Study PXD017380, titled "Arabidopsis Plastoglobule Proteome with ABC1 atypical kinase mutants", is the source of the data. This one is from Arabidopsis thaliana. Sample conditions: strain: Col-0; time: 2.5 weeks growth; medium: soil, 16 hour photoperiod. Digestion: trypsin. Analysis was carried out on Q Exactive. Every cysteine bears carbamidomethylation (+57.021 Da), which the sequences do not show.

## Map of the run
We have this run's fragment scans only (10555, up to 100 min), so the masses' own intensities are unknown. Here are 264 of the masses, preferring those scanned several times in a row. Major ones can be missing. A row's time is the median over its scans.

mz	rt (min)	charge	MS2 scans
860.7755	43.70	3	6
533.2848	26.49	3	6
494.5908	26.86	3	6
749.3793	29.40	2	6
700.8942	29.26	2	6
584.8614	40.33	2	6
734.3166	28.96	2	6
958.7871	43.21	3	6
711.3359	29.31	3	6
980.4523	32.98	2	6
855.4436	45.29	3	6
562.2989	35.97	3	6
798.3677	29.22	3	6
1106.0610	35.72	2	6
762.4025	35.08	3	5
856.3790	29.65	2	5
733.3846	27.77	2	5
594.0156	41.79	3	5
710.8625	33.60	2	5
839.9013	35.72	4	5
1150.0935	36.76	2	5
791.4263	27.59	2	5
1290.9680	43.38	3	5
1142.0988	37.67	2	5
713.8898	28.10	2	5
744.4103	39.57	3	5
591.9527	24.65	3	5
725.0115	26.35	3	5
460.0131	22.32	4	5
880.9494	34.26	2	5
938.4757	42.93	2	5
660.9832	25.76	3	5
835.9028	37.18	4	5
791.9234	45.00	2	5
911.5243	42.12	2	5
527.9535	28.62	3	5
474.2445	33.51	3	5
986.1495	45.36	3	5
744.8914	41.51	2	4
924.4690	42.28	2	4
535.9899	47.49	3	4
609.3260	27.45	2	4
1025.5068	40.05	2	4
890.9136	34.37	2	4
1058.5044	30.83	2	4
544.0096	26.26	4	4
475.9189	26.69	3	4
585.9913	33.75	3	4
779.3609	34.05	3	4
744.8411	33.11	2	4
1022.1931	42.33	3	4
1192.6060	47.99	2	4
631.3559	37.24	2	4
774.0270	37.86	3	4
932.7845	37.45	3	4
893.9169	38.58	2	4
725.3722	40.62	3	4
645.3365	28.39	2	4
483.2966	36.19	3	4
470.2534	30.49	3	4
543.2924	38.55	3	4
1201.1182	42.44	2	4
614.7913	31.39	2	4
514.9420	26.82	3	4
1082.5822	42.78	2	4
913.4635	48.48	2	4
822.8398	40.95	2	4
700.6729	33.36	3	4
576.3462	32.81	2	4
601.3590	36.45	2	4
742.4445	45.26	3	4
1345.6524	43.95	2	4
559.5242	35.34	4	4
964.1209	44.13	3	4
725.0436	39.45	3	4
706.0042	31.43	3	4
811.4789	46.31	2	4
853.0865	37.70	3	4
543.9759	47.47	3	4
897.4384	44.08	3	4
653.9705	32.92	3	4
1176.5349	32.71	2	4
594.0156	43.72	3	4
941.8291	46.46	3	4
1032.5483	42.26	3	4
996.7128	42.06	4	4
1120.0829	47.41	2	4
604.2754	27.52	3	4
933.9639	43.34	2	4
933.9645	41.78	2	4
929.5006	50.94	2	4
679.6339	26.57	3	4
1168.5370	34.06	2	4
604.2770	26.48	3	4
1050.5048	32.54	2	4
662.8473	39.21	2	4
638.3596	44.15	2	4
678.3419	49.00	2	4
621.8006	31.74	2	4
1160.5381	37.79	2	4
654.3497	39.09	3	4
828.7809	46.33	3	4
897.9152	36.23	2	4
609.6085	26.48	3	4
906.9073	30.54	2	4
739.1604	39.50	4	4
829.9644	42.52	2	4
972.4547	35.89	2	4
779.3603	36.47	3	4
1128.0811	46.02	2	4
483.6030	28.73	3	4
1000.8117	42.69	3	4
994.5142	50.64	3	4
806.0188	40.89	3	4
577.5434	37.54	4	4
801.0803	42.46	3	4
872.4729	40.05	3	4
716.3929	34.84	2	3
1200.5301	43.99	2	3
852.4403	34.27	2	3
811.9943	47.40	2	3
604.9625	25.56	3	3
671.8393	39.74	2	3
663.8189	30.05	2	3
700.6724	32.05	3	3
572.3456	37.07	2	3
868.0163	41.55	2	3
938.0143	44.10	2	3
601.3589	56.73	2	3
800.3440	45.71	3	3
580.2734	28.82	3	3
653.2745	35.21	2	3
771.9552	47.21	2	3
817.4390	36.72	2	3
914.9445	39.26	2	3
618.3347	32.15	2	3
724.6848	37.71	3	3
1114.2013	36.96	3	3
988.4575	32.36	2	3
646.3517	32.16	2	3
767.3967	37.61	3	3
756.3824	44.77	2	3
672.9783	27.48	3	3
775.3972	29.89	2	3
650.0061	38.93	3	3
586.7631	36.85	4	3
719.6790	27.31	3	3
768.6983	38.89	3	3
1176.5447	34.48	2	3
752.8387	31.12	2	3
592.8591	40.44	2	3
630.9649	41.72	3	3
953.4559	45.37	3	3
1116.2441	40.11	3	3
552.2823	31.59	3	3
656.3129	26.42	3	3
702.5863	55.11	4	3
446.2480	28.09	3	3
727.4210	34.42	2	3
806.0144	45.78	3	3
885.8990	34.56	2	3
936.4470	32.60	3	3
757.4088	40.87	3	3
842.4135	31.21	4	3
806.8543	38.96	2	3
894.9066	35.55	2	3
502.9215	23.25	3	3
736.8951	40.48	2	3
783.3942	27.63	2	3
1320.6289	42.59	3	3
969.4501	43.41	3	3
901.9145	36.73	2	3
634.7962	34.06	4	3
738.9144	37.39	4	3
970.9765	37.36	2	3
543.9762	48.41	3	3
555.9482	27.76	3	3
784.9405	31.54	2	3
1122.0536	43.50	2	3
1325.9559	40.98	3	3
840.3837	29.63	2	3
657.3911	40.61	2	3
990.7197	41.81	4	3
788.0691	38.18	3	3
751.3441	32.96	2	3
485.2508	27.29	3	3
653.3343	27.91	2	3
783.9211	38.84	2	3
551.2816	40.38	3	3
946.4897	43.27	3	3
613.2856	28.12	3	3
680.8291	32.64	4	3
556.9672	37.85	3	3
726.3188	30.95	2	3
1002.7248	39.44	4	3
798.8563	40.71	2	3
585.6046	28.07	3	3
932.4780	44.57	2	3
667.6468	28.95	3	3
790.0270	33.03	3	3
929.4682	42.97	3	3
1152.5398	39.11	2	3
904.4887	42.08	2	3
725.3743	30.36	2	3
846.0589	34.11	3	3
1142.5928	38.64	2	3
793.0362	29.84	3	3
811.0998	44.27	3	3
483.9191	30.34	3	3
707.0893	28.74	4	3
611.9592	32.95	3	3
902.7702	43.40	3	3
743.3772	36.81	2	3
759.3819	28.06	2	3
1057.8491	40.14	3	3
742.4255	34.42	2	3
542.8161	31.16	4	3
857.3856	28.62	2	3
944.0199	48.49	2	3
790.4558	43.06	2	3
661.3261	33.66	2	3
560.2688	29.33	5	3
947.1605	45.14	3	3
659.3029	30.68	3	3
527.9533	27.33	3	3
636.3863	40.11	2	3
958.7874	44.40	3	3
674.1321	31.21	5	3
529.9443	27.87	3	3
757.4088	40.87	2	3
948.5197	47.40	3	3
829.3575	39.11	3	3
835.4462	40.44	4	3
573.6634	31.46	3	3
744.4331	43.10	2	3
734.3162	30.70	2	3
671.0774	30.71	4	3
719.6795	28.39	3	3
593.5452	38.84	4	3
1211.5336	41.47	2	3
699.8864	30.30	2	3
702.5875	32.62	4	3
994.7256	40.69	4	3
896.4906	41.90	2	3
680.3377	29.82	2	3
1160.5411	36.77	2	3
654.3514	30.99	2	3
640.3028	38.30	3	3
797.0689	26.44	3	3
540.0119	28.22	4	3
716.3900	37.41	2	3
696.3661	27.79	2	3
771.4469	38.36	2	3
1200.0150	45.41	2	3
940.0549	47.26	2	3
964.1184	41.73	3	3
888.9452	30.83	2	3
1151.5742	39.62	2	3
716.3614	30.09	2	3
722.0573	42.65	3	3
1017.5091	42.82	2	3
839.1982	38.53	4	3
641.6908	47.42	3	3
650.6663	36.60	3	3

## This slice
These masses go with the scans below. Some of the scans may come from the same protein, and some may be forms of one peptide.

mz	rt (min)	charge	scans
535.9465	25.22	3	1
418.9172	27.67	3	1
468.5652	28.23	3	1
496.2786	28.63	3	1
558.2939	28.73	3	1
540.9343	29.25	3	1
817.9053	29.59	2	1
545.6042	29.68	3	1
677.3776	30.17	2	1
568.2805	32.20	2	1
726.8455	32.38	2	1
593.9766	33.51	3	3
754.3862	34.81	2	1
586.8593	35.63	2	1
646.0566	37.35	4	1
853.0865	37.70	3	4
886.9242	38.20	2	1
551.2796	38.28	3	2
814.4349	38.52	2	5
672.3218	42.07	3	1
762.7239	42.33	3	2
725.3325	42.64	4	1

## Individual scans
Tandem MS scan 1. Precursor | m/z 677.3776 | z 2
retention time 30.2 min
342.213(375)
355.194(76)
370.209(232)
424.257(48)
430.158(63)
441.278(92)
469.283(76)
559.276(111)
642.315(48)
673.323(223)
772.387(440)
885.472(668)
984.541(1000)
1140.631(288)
Peak identities:
y5 559.276
y6 673.323
y7 772.387
y8 885.472
y9 984.541
y11 1140.631
b5 370.209
b6 469.283
a5 342.213
int. NGEE 430.158
Best hit: GGVGVVIVNGEEPK
Confidence: fairly high, 90%
Not ruled out: none close
Source protein: PnsB2 (AXX17_At1g58360, A0A178W1C7)

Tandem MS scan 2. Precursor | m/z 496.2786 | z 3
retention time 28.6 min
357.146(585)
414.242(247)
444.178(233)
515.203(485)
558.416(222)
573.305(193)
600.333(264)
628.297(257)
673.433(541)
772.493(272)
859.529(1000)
Peak identities:
y6 673.433
y7 772.493
y8 859.529
b4 357.146
b5 444.178
b6 515.203
b7 628.297
Best hit: PSGDSALSVDGKIIK
Confidence: fairly high, 90%
Not ruled out: none close
Source protein: Glyceraldehyde-3-phosphate dehydrogenase GAPA2, chloroplastic (GAPA2, Q9LPW0)

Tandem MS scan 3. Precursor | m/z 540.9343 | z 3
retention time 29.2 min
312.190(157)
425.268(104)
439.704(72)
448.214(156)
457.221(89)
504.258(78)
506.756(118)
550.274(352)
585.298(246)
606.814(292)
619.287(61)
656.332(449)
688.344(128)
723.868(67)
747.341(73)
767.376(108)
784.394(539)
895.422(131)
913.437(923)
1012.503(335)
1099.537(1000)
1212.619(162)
Peak identities:
y3 425.268
y4 585.298
y5 656.332
y6 784.394
y7 913.437
y7++ 457.221
y8 1012.503
y8++ 506.756
y9 1099.537
y9++ 550.274
y10 1212.619
y10++ 606.814
y11++ 688.344
y12++ 723.868
y13++ 767.376
y7-H2O 895.422
y7-H2O++ 448.214
Best hit: SSAYLSVEQACIHR
Confidence: high, 99%
Not ruled out: none close
Source protein: Small ribosomal subunit protein bS1c (RPS1, Q93VC7)

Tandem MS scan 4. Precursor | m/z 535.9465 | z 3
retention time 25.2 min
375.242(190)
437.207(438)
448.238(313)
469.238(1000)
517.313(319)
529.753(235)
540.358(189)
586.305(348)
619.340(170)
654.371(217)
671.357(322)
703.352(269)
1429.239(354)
Peak identities:
y3 375.242
y5 517.313
y6 654.371
y10++ 529.753
y11++ 586.305
y13++ 703.352
y13+++ 469.238
y13-CH4SO++ 671.357
Best hit: TVPHLADAM[Oxidation]HAAVTR
Confidence: fairly high, 90%
Not ruled out: none close
Source protein: Aspartate aminotransferase, cytoplasmic isozyme 1 (ASP2, P46645)

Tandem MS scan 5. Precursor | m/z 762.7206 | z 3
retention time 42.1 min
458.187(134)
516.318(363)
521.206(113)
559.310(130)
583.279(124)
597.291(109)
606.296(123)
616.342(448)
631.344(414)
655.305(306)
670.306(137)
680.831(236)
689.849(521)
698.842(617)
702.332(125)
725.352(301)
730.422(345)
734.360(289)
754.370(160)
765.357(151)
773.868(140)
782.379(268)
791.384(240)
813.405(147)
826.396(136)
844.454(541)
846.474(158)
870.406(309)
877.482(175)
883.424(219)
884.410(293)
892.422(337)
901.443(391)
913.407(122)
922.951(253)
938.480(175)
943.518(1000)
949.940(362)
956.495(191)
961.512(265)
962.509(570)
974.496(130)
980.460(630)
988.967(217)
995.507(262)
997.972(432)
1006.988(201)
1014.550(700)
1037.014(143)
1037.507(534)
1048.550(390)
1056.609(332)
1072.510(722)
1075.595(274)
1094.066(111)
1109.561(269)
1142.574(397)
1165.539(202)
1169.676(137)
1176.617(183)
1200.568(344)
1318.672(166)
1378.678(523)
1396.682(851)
Peak identities:
y4 516.318
y5 655.305
y6 754.370
y7 901.443
y9 1072.510
y15++ 813.405
y19++ 1037.507
y7-NH3 884.410
Best hit: IVLDGYNAPVTAGNFVDLVER, carrying an aluminium ion in place of three protons (+23.958 Da) at an undetermined site
Confidence: low, 40%
Not ruled out: none close
Source protein: Peptidyl-prolyl cis-trans isomerase CYP38, chloroplastic (CYP38, Q9SSA5), if the peptide is right

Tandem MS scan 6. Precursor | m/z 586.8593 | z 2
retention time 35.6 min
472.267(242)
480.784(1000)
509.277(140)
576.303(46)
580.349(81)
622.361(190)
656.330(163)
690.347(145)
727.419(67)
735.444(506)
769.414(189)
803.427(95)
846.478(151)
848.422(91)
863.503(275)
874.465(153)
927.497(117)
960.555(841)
Peak identities:
y4 509.277
y5 622.361
y6 735.444
y7 863.503
y8 960.555
y8++ 480.784
y7-NH3 846.478
y8-NH3++ 472.267
int. PQLIQ 580.349
int. PQLIQF 727.419
Best hit: IVPQLIQFSK
Confidence: high, 99%
Not ruled out: none close
Source protein: Protease Do-like 8, chloroplastic (DEGP8, Q9LU10)
Looks chimeric with: KDSPLDIIAINDTGGVK [z=3] - y6 576.303, b6 656.330, y7 690.347, b7 769.414, y8 803.427, y9 874.465

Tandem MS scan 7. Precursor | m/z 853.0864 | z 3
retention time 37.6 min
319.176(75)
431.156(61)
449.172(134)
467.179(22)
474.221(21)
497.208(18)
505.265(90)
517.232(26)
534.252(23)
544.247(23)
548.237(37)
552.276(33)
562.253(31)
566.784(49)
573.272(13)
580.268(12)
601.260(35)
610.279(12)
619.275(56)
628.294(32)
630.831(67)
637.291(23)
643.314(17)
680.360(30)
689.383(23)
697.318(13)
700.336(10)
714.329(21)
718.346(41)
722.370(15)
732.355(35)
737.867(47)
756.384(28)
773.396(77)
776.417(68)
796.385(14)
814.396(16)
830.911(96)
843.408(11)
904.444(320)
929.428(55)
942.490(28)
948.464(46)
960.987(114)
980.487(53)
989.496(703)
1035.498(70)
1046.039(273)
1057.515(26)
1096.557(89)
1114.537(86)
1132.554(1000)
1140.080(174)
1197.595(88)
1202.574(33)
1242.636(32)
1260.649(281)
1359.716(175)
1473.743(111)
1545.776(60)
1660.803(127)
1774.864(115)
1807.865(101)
Peak identities:
y5 505.265
y7 689.383
y8 776.417
y10 948.464
y11 1035.498
y12 1132.554
y12++ 566.784
y13 1260.649
y13++ 630.831
y14 1359.716
y14++ 680.360
y15++ 737.867
y16 1545.776
y16++ 773.396
y17 1660.803
y17++ 830.911
y18 1807.865
y18++ 904.444
y19++ 960.987
y20++ 989.496
y21++ 1046.039
y22++ 1096.557
y23++ 1140.080
y24++ 1197.595
b4 467.179
b5 580.268
b6 637.291
y12-H2O 1114.537
y13-H2O 1242.636
y20-H2O++ 980.487
b4-H2O 449.172
b5-H2O 562.253
b6-H2O 619.275
b7-H2O 732.355
b15-H2O++ 796.385
Best hit: YDSTLGIFDADVKPSGDSALSVDGK
Confidence: high, 99%
Not ruled out: none close
Source protein: Glyceraldehyde-3-phosphate dehydrogenase GAPA2, chloroplastic (GAPA2, Q9LPW0)

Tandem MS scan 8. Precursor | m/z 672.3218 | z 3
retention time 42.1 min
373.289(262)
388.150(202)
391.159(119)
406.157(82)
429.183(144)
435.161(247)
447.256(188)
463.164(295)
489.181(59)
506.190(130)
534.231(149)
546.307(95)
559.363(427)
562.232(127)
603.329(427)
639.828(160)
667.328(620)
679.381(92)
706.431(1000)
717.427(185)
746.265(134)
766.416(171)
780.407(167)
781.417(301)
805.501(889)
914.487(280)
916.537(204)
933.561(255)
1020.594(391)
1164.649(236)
Peak identities:
y4 559.363
y5 706.431
y6 805.501
y7 933.561
y8 1020.594
y10 1164.649
y7-NH3 916.537
b3-H2O 388.150
b6-H2O 746.265
int. FEND 506.190
int. VFWL 546.307
Best hit: EEFENDSGSSQVFWLLK
Confidence: fairly high, 90%
Not ruled out: none close
Source protein: Peptidyl-prolyl cis-trans isomerase CYP38, chloroplastic (CYP38, Q9SSA5)

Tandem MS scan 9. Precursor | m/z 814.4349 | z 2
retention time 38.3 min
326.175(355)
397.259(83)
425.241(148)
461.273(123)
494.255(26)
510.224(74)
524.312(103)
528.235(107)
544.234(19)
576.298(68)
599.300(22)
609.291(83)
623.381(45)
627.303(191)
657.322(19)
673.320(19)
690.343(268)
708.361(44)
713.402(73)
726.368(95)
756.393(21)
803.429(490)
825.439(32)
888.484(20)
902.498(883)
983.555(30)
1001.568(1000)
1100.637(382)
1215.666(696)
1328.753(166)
Peak identities:
y5 461.273
y6 576.298
y7 690.343
y8 803.429
y9 902.498
y10 1001.568
y11 1100.637
y12 1215.666
y13 1328.753
y14++ 713.402
b5 528.235
b6 627.303
b7 726.368
b8 825.439
y7-NH3 673.320
y10-H2O 983.555
b5-H2O 510.224
b6-H2O 609.291
b7-H2O 708.361
int. PLD 326.175
int. PLDV 425.241
int. PLDVV 524.312
int. PLDVVV 623.381
Best hit: DSPLDVVVINDTGGVK
Confidence: high, 99%
Not ruled out: none close
Source protein: Glyceraldehyde-3-phosphate dehydrogenase GAPA2, chloroplastic (GAPA2, Q9LPW0)

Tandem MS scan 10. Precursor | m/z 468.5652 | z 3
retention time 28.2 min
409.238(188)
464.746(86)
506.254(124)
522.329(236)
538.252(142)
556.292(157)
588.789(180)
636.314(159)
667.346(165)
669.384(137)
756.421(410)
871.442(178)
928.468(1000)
Peak identities:
y3 409.238
y5 669.384
y6 756.421
y7 871.442
y8 928.468
y8++ 464.746
y9++ 538.252
y10++ 588.789
y9-CH4SO++ 506.254
y11-H2O++ 636.314
Best hit: NITM[Oxidation]GDSFIRPH
Confidence: high, 99%
Not ruled out: none close
Source protein: Histidinol-phosphate aminotransferase 1, chloroplastic (HISN6A, B9DHD3)

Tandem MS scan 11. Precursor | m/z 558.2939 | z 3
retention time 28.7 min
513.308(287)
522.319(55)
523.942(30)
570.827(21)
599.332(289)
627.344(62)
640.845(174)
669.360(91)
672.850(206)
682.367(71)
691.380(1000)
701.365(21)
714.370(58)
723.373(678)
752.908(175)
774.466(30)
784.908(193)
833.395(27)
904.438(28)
Compared with scan 10, the neutral mass is about 269.19 Da heavier. Moved by the same mass, divided by the ion's charge: that scan's y8++ to 599.332 (y10++ here), y9++ to 672.850 (y11++ here), y10++ to 723.373 (y12++ here).
Peak identities:
y4 522.319
y8++ 513.308
y9++ 570.827
y10++ 599.332
y11++ 672.850
y12++ 723.373
y12-CH4SO++ 691.380
y12-H2O++ 714.370
Best hit: NITM[Oxidation]GDSFIRPHLR
Confidence: fairly high, 90%
Not ruled out: none close
Source protein: Histidinol-phosphate aminotransferase 1, chloroplastic (HISN6A, B9DHD3)

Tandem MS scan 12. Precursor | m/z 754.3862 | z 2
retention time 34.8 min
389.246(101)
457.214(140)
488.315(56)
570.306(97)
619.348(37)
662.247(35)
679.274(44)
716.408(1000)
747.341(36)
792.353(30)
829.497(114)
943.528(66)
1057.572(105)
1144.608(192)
Peak identities:
y3 389.246
y4 488.315
y5 619.348
y6 716.408
y7 829.497
y8 943.528
y9 1057.572
y10 1144.608
b6 679.274
b7 792.353
b6-NH3 662.247
int. PMVE 457.214
Best hit: FSESNNIPMVELK
Confidence: fairly high, 90%
Not ruled out: none close
Source protein: PnsB2 (AXX17_At1g58360, A0A178W1C7)

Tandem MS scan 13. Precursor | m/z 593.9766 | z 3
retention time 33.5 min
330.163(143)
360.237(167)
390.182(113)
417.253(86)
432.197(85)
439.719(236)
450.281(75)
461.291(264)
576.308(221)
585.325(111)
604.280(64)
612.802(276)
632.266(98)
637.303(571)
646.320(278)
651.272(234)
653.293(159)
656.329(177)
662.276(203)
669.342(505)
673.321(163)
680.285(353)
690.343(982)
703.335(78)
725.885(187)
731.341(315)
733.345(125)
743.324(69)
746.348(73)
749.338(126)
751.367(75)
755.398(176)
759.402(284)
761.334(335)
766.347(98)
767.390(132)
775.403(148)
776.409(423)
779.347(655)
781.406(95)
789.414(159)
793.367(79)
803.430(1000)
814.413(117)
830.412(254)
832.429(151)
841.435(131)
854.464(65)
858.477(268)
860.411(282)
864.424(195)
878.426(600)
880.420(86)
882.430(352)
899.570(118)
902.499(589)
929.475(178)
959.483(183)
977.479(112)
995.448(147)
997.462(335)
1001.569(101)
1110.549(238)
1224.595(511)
Peak identities:
y6 576.308
y7 690.343
y8 803.430
y9 902.499
y10 1001.569
b6 680.285
b7 779.347
b7++ 390.182
b8 878.426
b8++ 439.719
b9 977.479
y7-NH3 673.321
b6-H2O 662.276
b7-H2O 761.334
b8-H2O 860.411
b9-H2O 959.483
Best hit: KDSPLDVVVINDTGGVK, carrying an aluminium ion in place of three protons (+23.958 Da) at an undetermined site
Confidence: low, 40%
Not ruled out: none close
Source protein: Glyceraldehyde-3-phosphate dehydrogenase GAPA2, chloroplastic (GAPA2, Q9LPW0), if the peptide is right

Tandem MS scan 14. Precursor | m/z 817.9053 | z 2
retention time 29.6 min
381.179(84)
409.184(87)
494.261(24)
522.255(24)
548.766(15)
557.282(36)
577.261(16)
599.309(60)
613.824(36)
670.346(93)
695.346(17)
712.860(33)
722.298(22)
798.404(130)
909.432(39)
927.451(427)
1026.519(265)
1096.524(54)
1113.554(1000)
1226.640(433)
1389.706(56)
Relative to scan 3, this peptide measures about 14.01 Da heavier. Shifted by that mass: that scan's y4 to 599.309, y5 to 670.346, y6 to 798.404, y7 to 927.451, y8 to 1026.519.
Peak identities:
y4 599.309
y5 670.346
y6 798.404
y7 927.451
y8 1026.519
y9 1113.554
y9++ 557.282
y10 1226.640
y10++ 613.824
y11 1389.706
y11++ 695.346
b5 522.255
y7-H2O 909.432
y9-NH3 1096.524
y9-NH3++ 548.766
a5 494.261
Best hit: SSAYLSVEQACIHR[Methyl]
Confidence: fairly high, 85%
Not ruled out: none close
Source protein: Small ribosomal subunit protein bS1c (RPS1, Q93VC7)

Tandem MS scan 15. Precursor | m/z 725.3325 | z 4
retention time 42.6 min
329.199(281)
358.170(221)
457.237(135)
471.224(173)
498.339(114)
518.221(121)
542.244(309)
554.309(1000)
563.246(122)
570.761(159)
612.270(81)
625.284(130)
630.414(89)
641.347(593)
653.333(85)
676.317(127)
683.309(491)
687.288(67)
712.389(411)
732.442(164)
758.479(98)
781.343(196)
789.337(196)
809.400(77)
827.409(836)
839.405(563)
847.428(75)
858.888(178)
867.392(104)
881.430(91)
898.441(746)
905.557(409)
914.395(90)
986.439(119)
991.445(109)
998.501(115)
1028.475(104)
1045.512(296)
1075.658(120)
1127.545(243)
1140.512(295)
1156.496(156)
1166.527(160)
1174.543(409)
Peak identities: none made
Best hit: no peptide assigned

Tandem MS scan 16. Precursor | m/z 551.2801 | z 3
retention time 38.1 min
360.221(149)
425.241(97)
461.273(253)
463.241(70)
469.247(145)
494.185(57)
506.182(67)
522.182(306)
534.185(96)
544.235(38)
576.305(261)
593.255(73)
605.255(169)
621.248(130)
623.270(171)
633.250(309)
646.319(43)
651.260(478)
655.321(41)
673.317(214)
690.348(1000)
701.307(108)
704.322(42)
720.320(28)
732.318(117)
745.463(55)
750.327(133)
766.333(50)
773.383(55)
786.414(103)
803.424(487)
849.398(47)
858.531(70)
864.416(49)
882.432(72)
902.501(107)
Peak identities:
y4 360.221
y5 461.273
y6 576.305
y7 690.348
y8 803.424
y9 902.501
b6 651.260
b7 750.327
b8 849.398
y7-NH3 673.317
y8-NH3 786.414
b5-H2O 534.185
b6-H2O 633.250
b7-H2O 732.318
int. PLDV 425.241
Best hit: DSPLDVVVINDTGGVK with an aluminium ion in place of three protons (+23.958 Da) (unlocalised)
Confidence: low, 40%
Not ruled out: none close
Source protein: Glyceraldehyde-3-phosphate dehydrogenase GAPA2, chloroplastic (GAPA2, Q9LPW0), if the peptide is right

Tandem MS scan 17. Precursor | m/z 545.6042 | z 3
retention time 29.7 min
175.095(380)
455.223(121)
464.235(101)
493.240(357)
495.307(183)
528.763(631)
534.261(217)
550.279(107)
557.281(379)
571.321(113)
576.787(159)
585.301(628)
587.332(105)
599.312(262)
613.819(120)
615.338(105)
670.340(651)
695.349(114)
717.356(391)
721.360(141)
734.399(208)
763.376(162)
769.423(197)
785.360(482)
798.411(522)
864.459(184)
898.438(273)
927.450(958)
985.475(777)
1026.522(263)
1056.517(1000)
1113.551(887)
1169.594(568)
Same neutral mass as scan 14, at another charge and at about the same time. Shared peaks include scan 14's y5, y6, y7, y8, y9, y9++, y10++ and y11++.
Peak identities:
y4 599.312
y5 670.340
y6 798.411
y7 927.450
y7++ 464.235
y8 1026.522
y9 1113.551
y9++ 557.281
y10++ 613.819
y11++ 695.349
y7-H2O++ 455.223
Best hit: SSAYLSVEQACIHR[Methyl]
Confidence: fairly high, 85%
Not ruled out: none close
Source protein: Small ribosomal subunit protein bS1c (RPS1, Q93VC7)

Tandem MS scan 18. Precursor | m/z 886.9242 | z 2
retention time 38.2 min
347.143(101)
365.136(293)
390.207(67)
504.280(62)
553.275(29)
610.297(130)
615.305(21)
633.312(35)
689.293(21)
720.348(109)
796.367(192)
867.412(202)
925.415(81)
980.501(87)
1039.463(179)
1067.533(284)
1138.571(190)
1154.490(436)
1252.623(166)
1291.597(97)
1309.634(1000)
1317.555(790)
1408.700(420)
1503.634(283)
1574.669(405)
Peak identities:
y5 633.312
y6 720.348
y7 867.412
y8 980.501
y9 1067.533
y10 1138.571
y11 1252.623
y12 1309.634
y13 1408.700
y5-H2O 615.305
b7-NH3 689.293
Best hit: NSYVGNASIFSELEDK
Confidence: high, 99%
Not ruled out: none close
Source protein: Glycerol-3-phosphate acyltransferase, chloroplastic (ATS1, Q43307)
Looks chimeric with: VVAWYDNEWGYSQR [z=2] - y4 553.275, y5 610.297, y8 1039.463, y9 1154.490, y10 1317.555, y11 1503.634, y12 1574.669

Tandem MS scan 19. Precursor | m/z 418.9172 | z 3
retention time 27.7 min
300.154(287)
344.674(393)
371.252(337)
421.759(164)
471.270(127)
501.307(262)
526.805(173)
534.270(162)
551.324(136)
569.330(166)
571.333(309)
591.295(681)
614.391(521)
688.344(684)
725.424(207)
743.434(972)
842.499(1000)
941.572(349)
Peak identities:
y4 501.307
y5 614.391
y6 743.434
y7 842.499
y7++ 421.759
y8 941.572
y10++ 571.333
y6-H2O 725.424
y9-H2O++ 526.805
Best hit: IAEVVELEKPK
Confidence: high, 99%
Not ruled out: none close
Source protein: Histidinol-phosphate aminotransferase 1, chloroplastic (HISN6A, B9DHD3)

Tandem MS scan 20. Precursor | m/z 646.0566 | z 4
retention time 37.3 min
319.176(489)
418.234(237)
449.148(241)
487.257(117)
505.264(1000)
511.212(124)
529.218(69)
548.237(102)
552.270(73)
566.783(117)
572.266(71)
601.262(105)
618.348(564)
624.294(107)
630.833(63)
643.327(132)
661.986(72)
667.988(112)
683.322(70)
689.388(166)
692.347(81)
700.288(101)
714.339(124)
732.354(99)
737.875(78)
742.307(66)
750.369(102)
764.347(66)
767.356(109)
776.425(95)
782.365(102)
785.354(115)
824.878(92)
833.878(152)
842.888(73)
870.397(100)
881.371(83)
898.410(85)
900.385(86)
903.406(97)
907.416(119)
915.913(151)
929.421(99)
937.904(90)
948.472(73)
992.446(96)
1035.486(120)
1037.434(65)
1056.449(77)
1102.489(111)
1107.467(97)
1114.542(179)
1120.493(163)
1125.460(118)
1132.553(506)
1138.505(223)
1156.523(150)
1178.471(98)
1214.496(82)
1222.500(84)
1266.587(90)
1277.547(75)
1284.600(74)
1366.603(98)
Against scan 7, the neutral mass is about 23.96 Da heavier. The peaks in common include that scan's y7, y8, y10, y11, y12, y12++, y13++ and y15++. Moved by the same mass, divided by the ion's charge: that scan's y17++ to 842.888.
Peak identities:
y4 418.234
y5 505.264
y6 618.348
y7 689.388
y8 776.425
y10 948.472
y11 1035.486
y12 1132.553
y12++ 566.783
y13++ 630.833
y15++ 737.875
y17++ 842.888
y20+++ 667.988
b7 750.369
b10 1107.467
b11 1222.500
b17++ 903.406
y5-H2O 487.257
y12-H2O 1114.542
y17-H2O++ 833.878
y18-H2O++ 907.416
b7-H2O 732.354
b18-H2O++ 937.904
Best hit: YDSTLGIFDADVKPSGDSALSVDGK + an aluminium ion in place of three protons (+23.958 Da) (site open)
Confidence: fairly high, 90%
Not ruled out: none close
Source protein: Glyceraldehyde-3-phosphate dehydrogenase GAPA2, chloroplastic (GAPA2, Q9LPW0)

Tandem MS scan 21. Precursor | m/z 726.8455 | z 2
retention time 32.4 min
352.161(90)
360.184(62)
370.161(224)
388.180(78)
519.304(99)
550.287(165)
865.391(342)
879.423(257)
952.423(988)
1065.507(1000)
Peak identities:
y7 865.391
y8 952.423
y9 1065.507
b5 388.180
Best hit: GGSSVISGCEWSVK
Confidence: low, 60%
Not ruled out: none close
Source protein: PnsB2 (AXX17_At1g58360, A0A178W1C7), if the peptide is right

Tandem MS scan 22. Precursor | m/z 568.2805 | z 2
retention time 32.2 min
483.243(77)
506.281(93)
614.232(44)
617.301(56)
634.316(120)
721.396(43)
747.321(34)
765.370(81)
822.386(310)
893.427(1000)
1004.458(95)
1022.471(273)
Peak identities:
y5 634.316
y6 765.370
y7 822.386
y8 893.427
y9 1022.471
y5-NH3 617.301
y9-H2O 1004.458
Best hit: LEAGMQDMLK
Confidence: high, 99%
Not ruled out: none close
Source protein: Peptidyl-prolyl cis-trans isomerase CYP38, chloroplastic (CYP38, Q9SSA5)

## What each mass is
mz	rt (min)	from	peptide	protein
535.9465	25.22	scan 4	TVPHLADAM[Oxidation]HAAVTR	ASP2
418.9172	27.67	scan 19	IAEVVELEKPK	HISN6A
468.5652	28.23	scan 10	NITM[Oxidation]GDSFIRPH	HISN6A
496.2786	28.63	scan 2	PSGDSALSVDGKIIK	GAPA2
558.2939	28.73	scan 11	NITM[Oxidation]GDSFIRPHLR	HISN6A
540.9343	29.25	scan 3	SSAYLSVEQACIHR	RPS1
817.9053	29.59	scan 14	SSAYLSVEQACIHR[Methyl]	RPS1
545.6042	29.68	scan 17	SSAYLSVEQACIHR[Methyl]	RPS1
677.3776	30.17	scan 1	GGVGVVIVNGEEPK	PnsB2 (A0A178W1C7)
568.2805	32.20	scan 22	LEAGMQDMLK	CYP38
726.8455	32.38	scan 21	GGSSVISGCEWSVK (uncertain)	PnsB2 (A0A178W1C7), if the peptide is right
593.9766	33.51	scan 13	KDSPLDVVVINDTGGVK + an aluminium ion in place of three protons (+23.958 Da) (site open) (only a guess)	GAPA2, if the peptide is right
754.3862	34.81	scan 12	FSESNNIPMVELK	PnsB2 (A0A178W1C7)
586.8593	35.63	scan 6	IVPQLIQFSK	DEGP8
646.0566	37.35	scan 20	YDSTLGIFDADVKPSGDSALSVDGK + an aluminium ion in place of three protons (+23.958 Da) (site open)	GAPA2
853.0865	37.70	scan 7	YDSTLGIFDADVKPSGDSALSVDGK	GAPA2
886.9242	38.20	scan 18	NSYVGNASIFSELEDK	ATS1
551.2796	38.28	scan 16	DSPLDVVVINDTGGVK plus an aluminium ion in place of three protons (+23.958 Da), site not determined (only a guess)	GAPA2, if the peptide is right
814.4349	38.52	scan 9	DSPLDVVVINDTGGVK	GAPA2
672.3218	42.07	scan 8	EEFENDSGSSQVFWLLK	CYP38
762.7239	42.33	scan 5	IVLDGYNAPVTAGNFVDLVER plus an aluminium ion in place of three protons (+23.958 Da), site not determined (only a guess)	CYP38, if the peptide is right
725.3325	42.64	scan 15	unassigned	-

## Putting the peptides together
- Scans 1 and 12: 2 peptides of PnsB2 (AXX17_At1g58360, A0A178W1C7). These scans cover residues 44-56 and 100-113 of its 348 residues. Scan 21 may belong here too.
- Scans 2, 7, 9 and 20: 3 peptides of Glyceraldehyde-3-phosphate dehydrogenase GAPA2, chloroplastic (GAPA2, Q9LPW0). These scans cover residues 88-103 and 111-138 of its 399 residues. Scans 13 and 16 may belong here too.
- Scans 8 and 22: 2 peptides of Peptidyl-prolyl cis-trans isomerase CYP38, chloroplastic (CYP38, Q9SSA5). These scans cover residues 180-189 and 362-378 of its 437 residues. Scan 5 may belong here too.
- Scans 10, 11 and 19: 3 peptides of Histidinol-phosphate aminotransferase 1, chloroplastic (HISN6A, B9DHD3). These scans cover residues 53-66 and 204-214 of its 417 residues.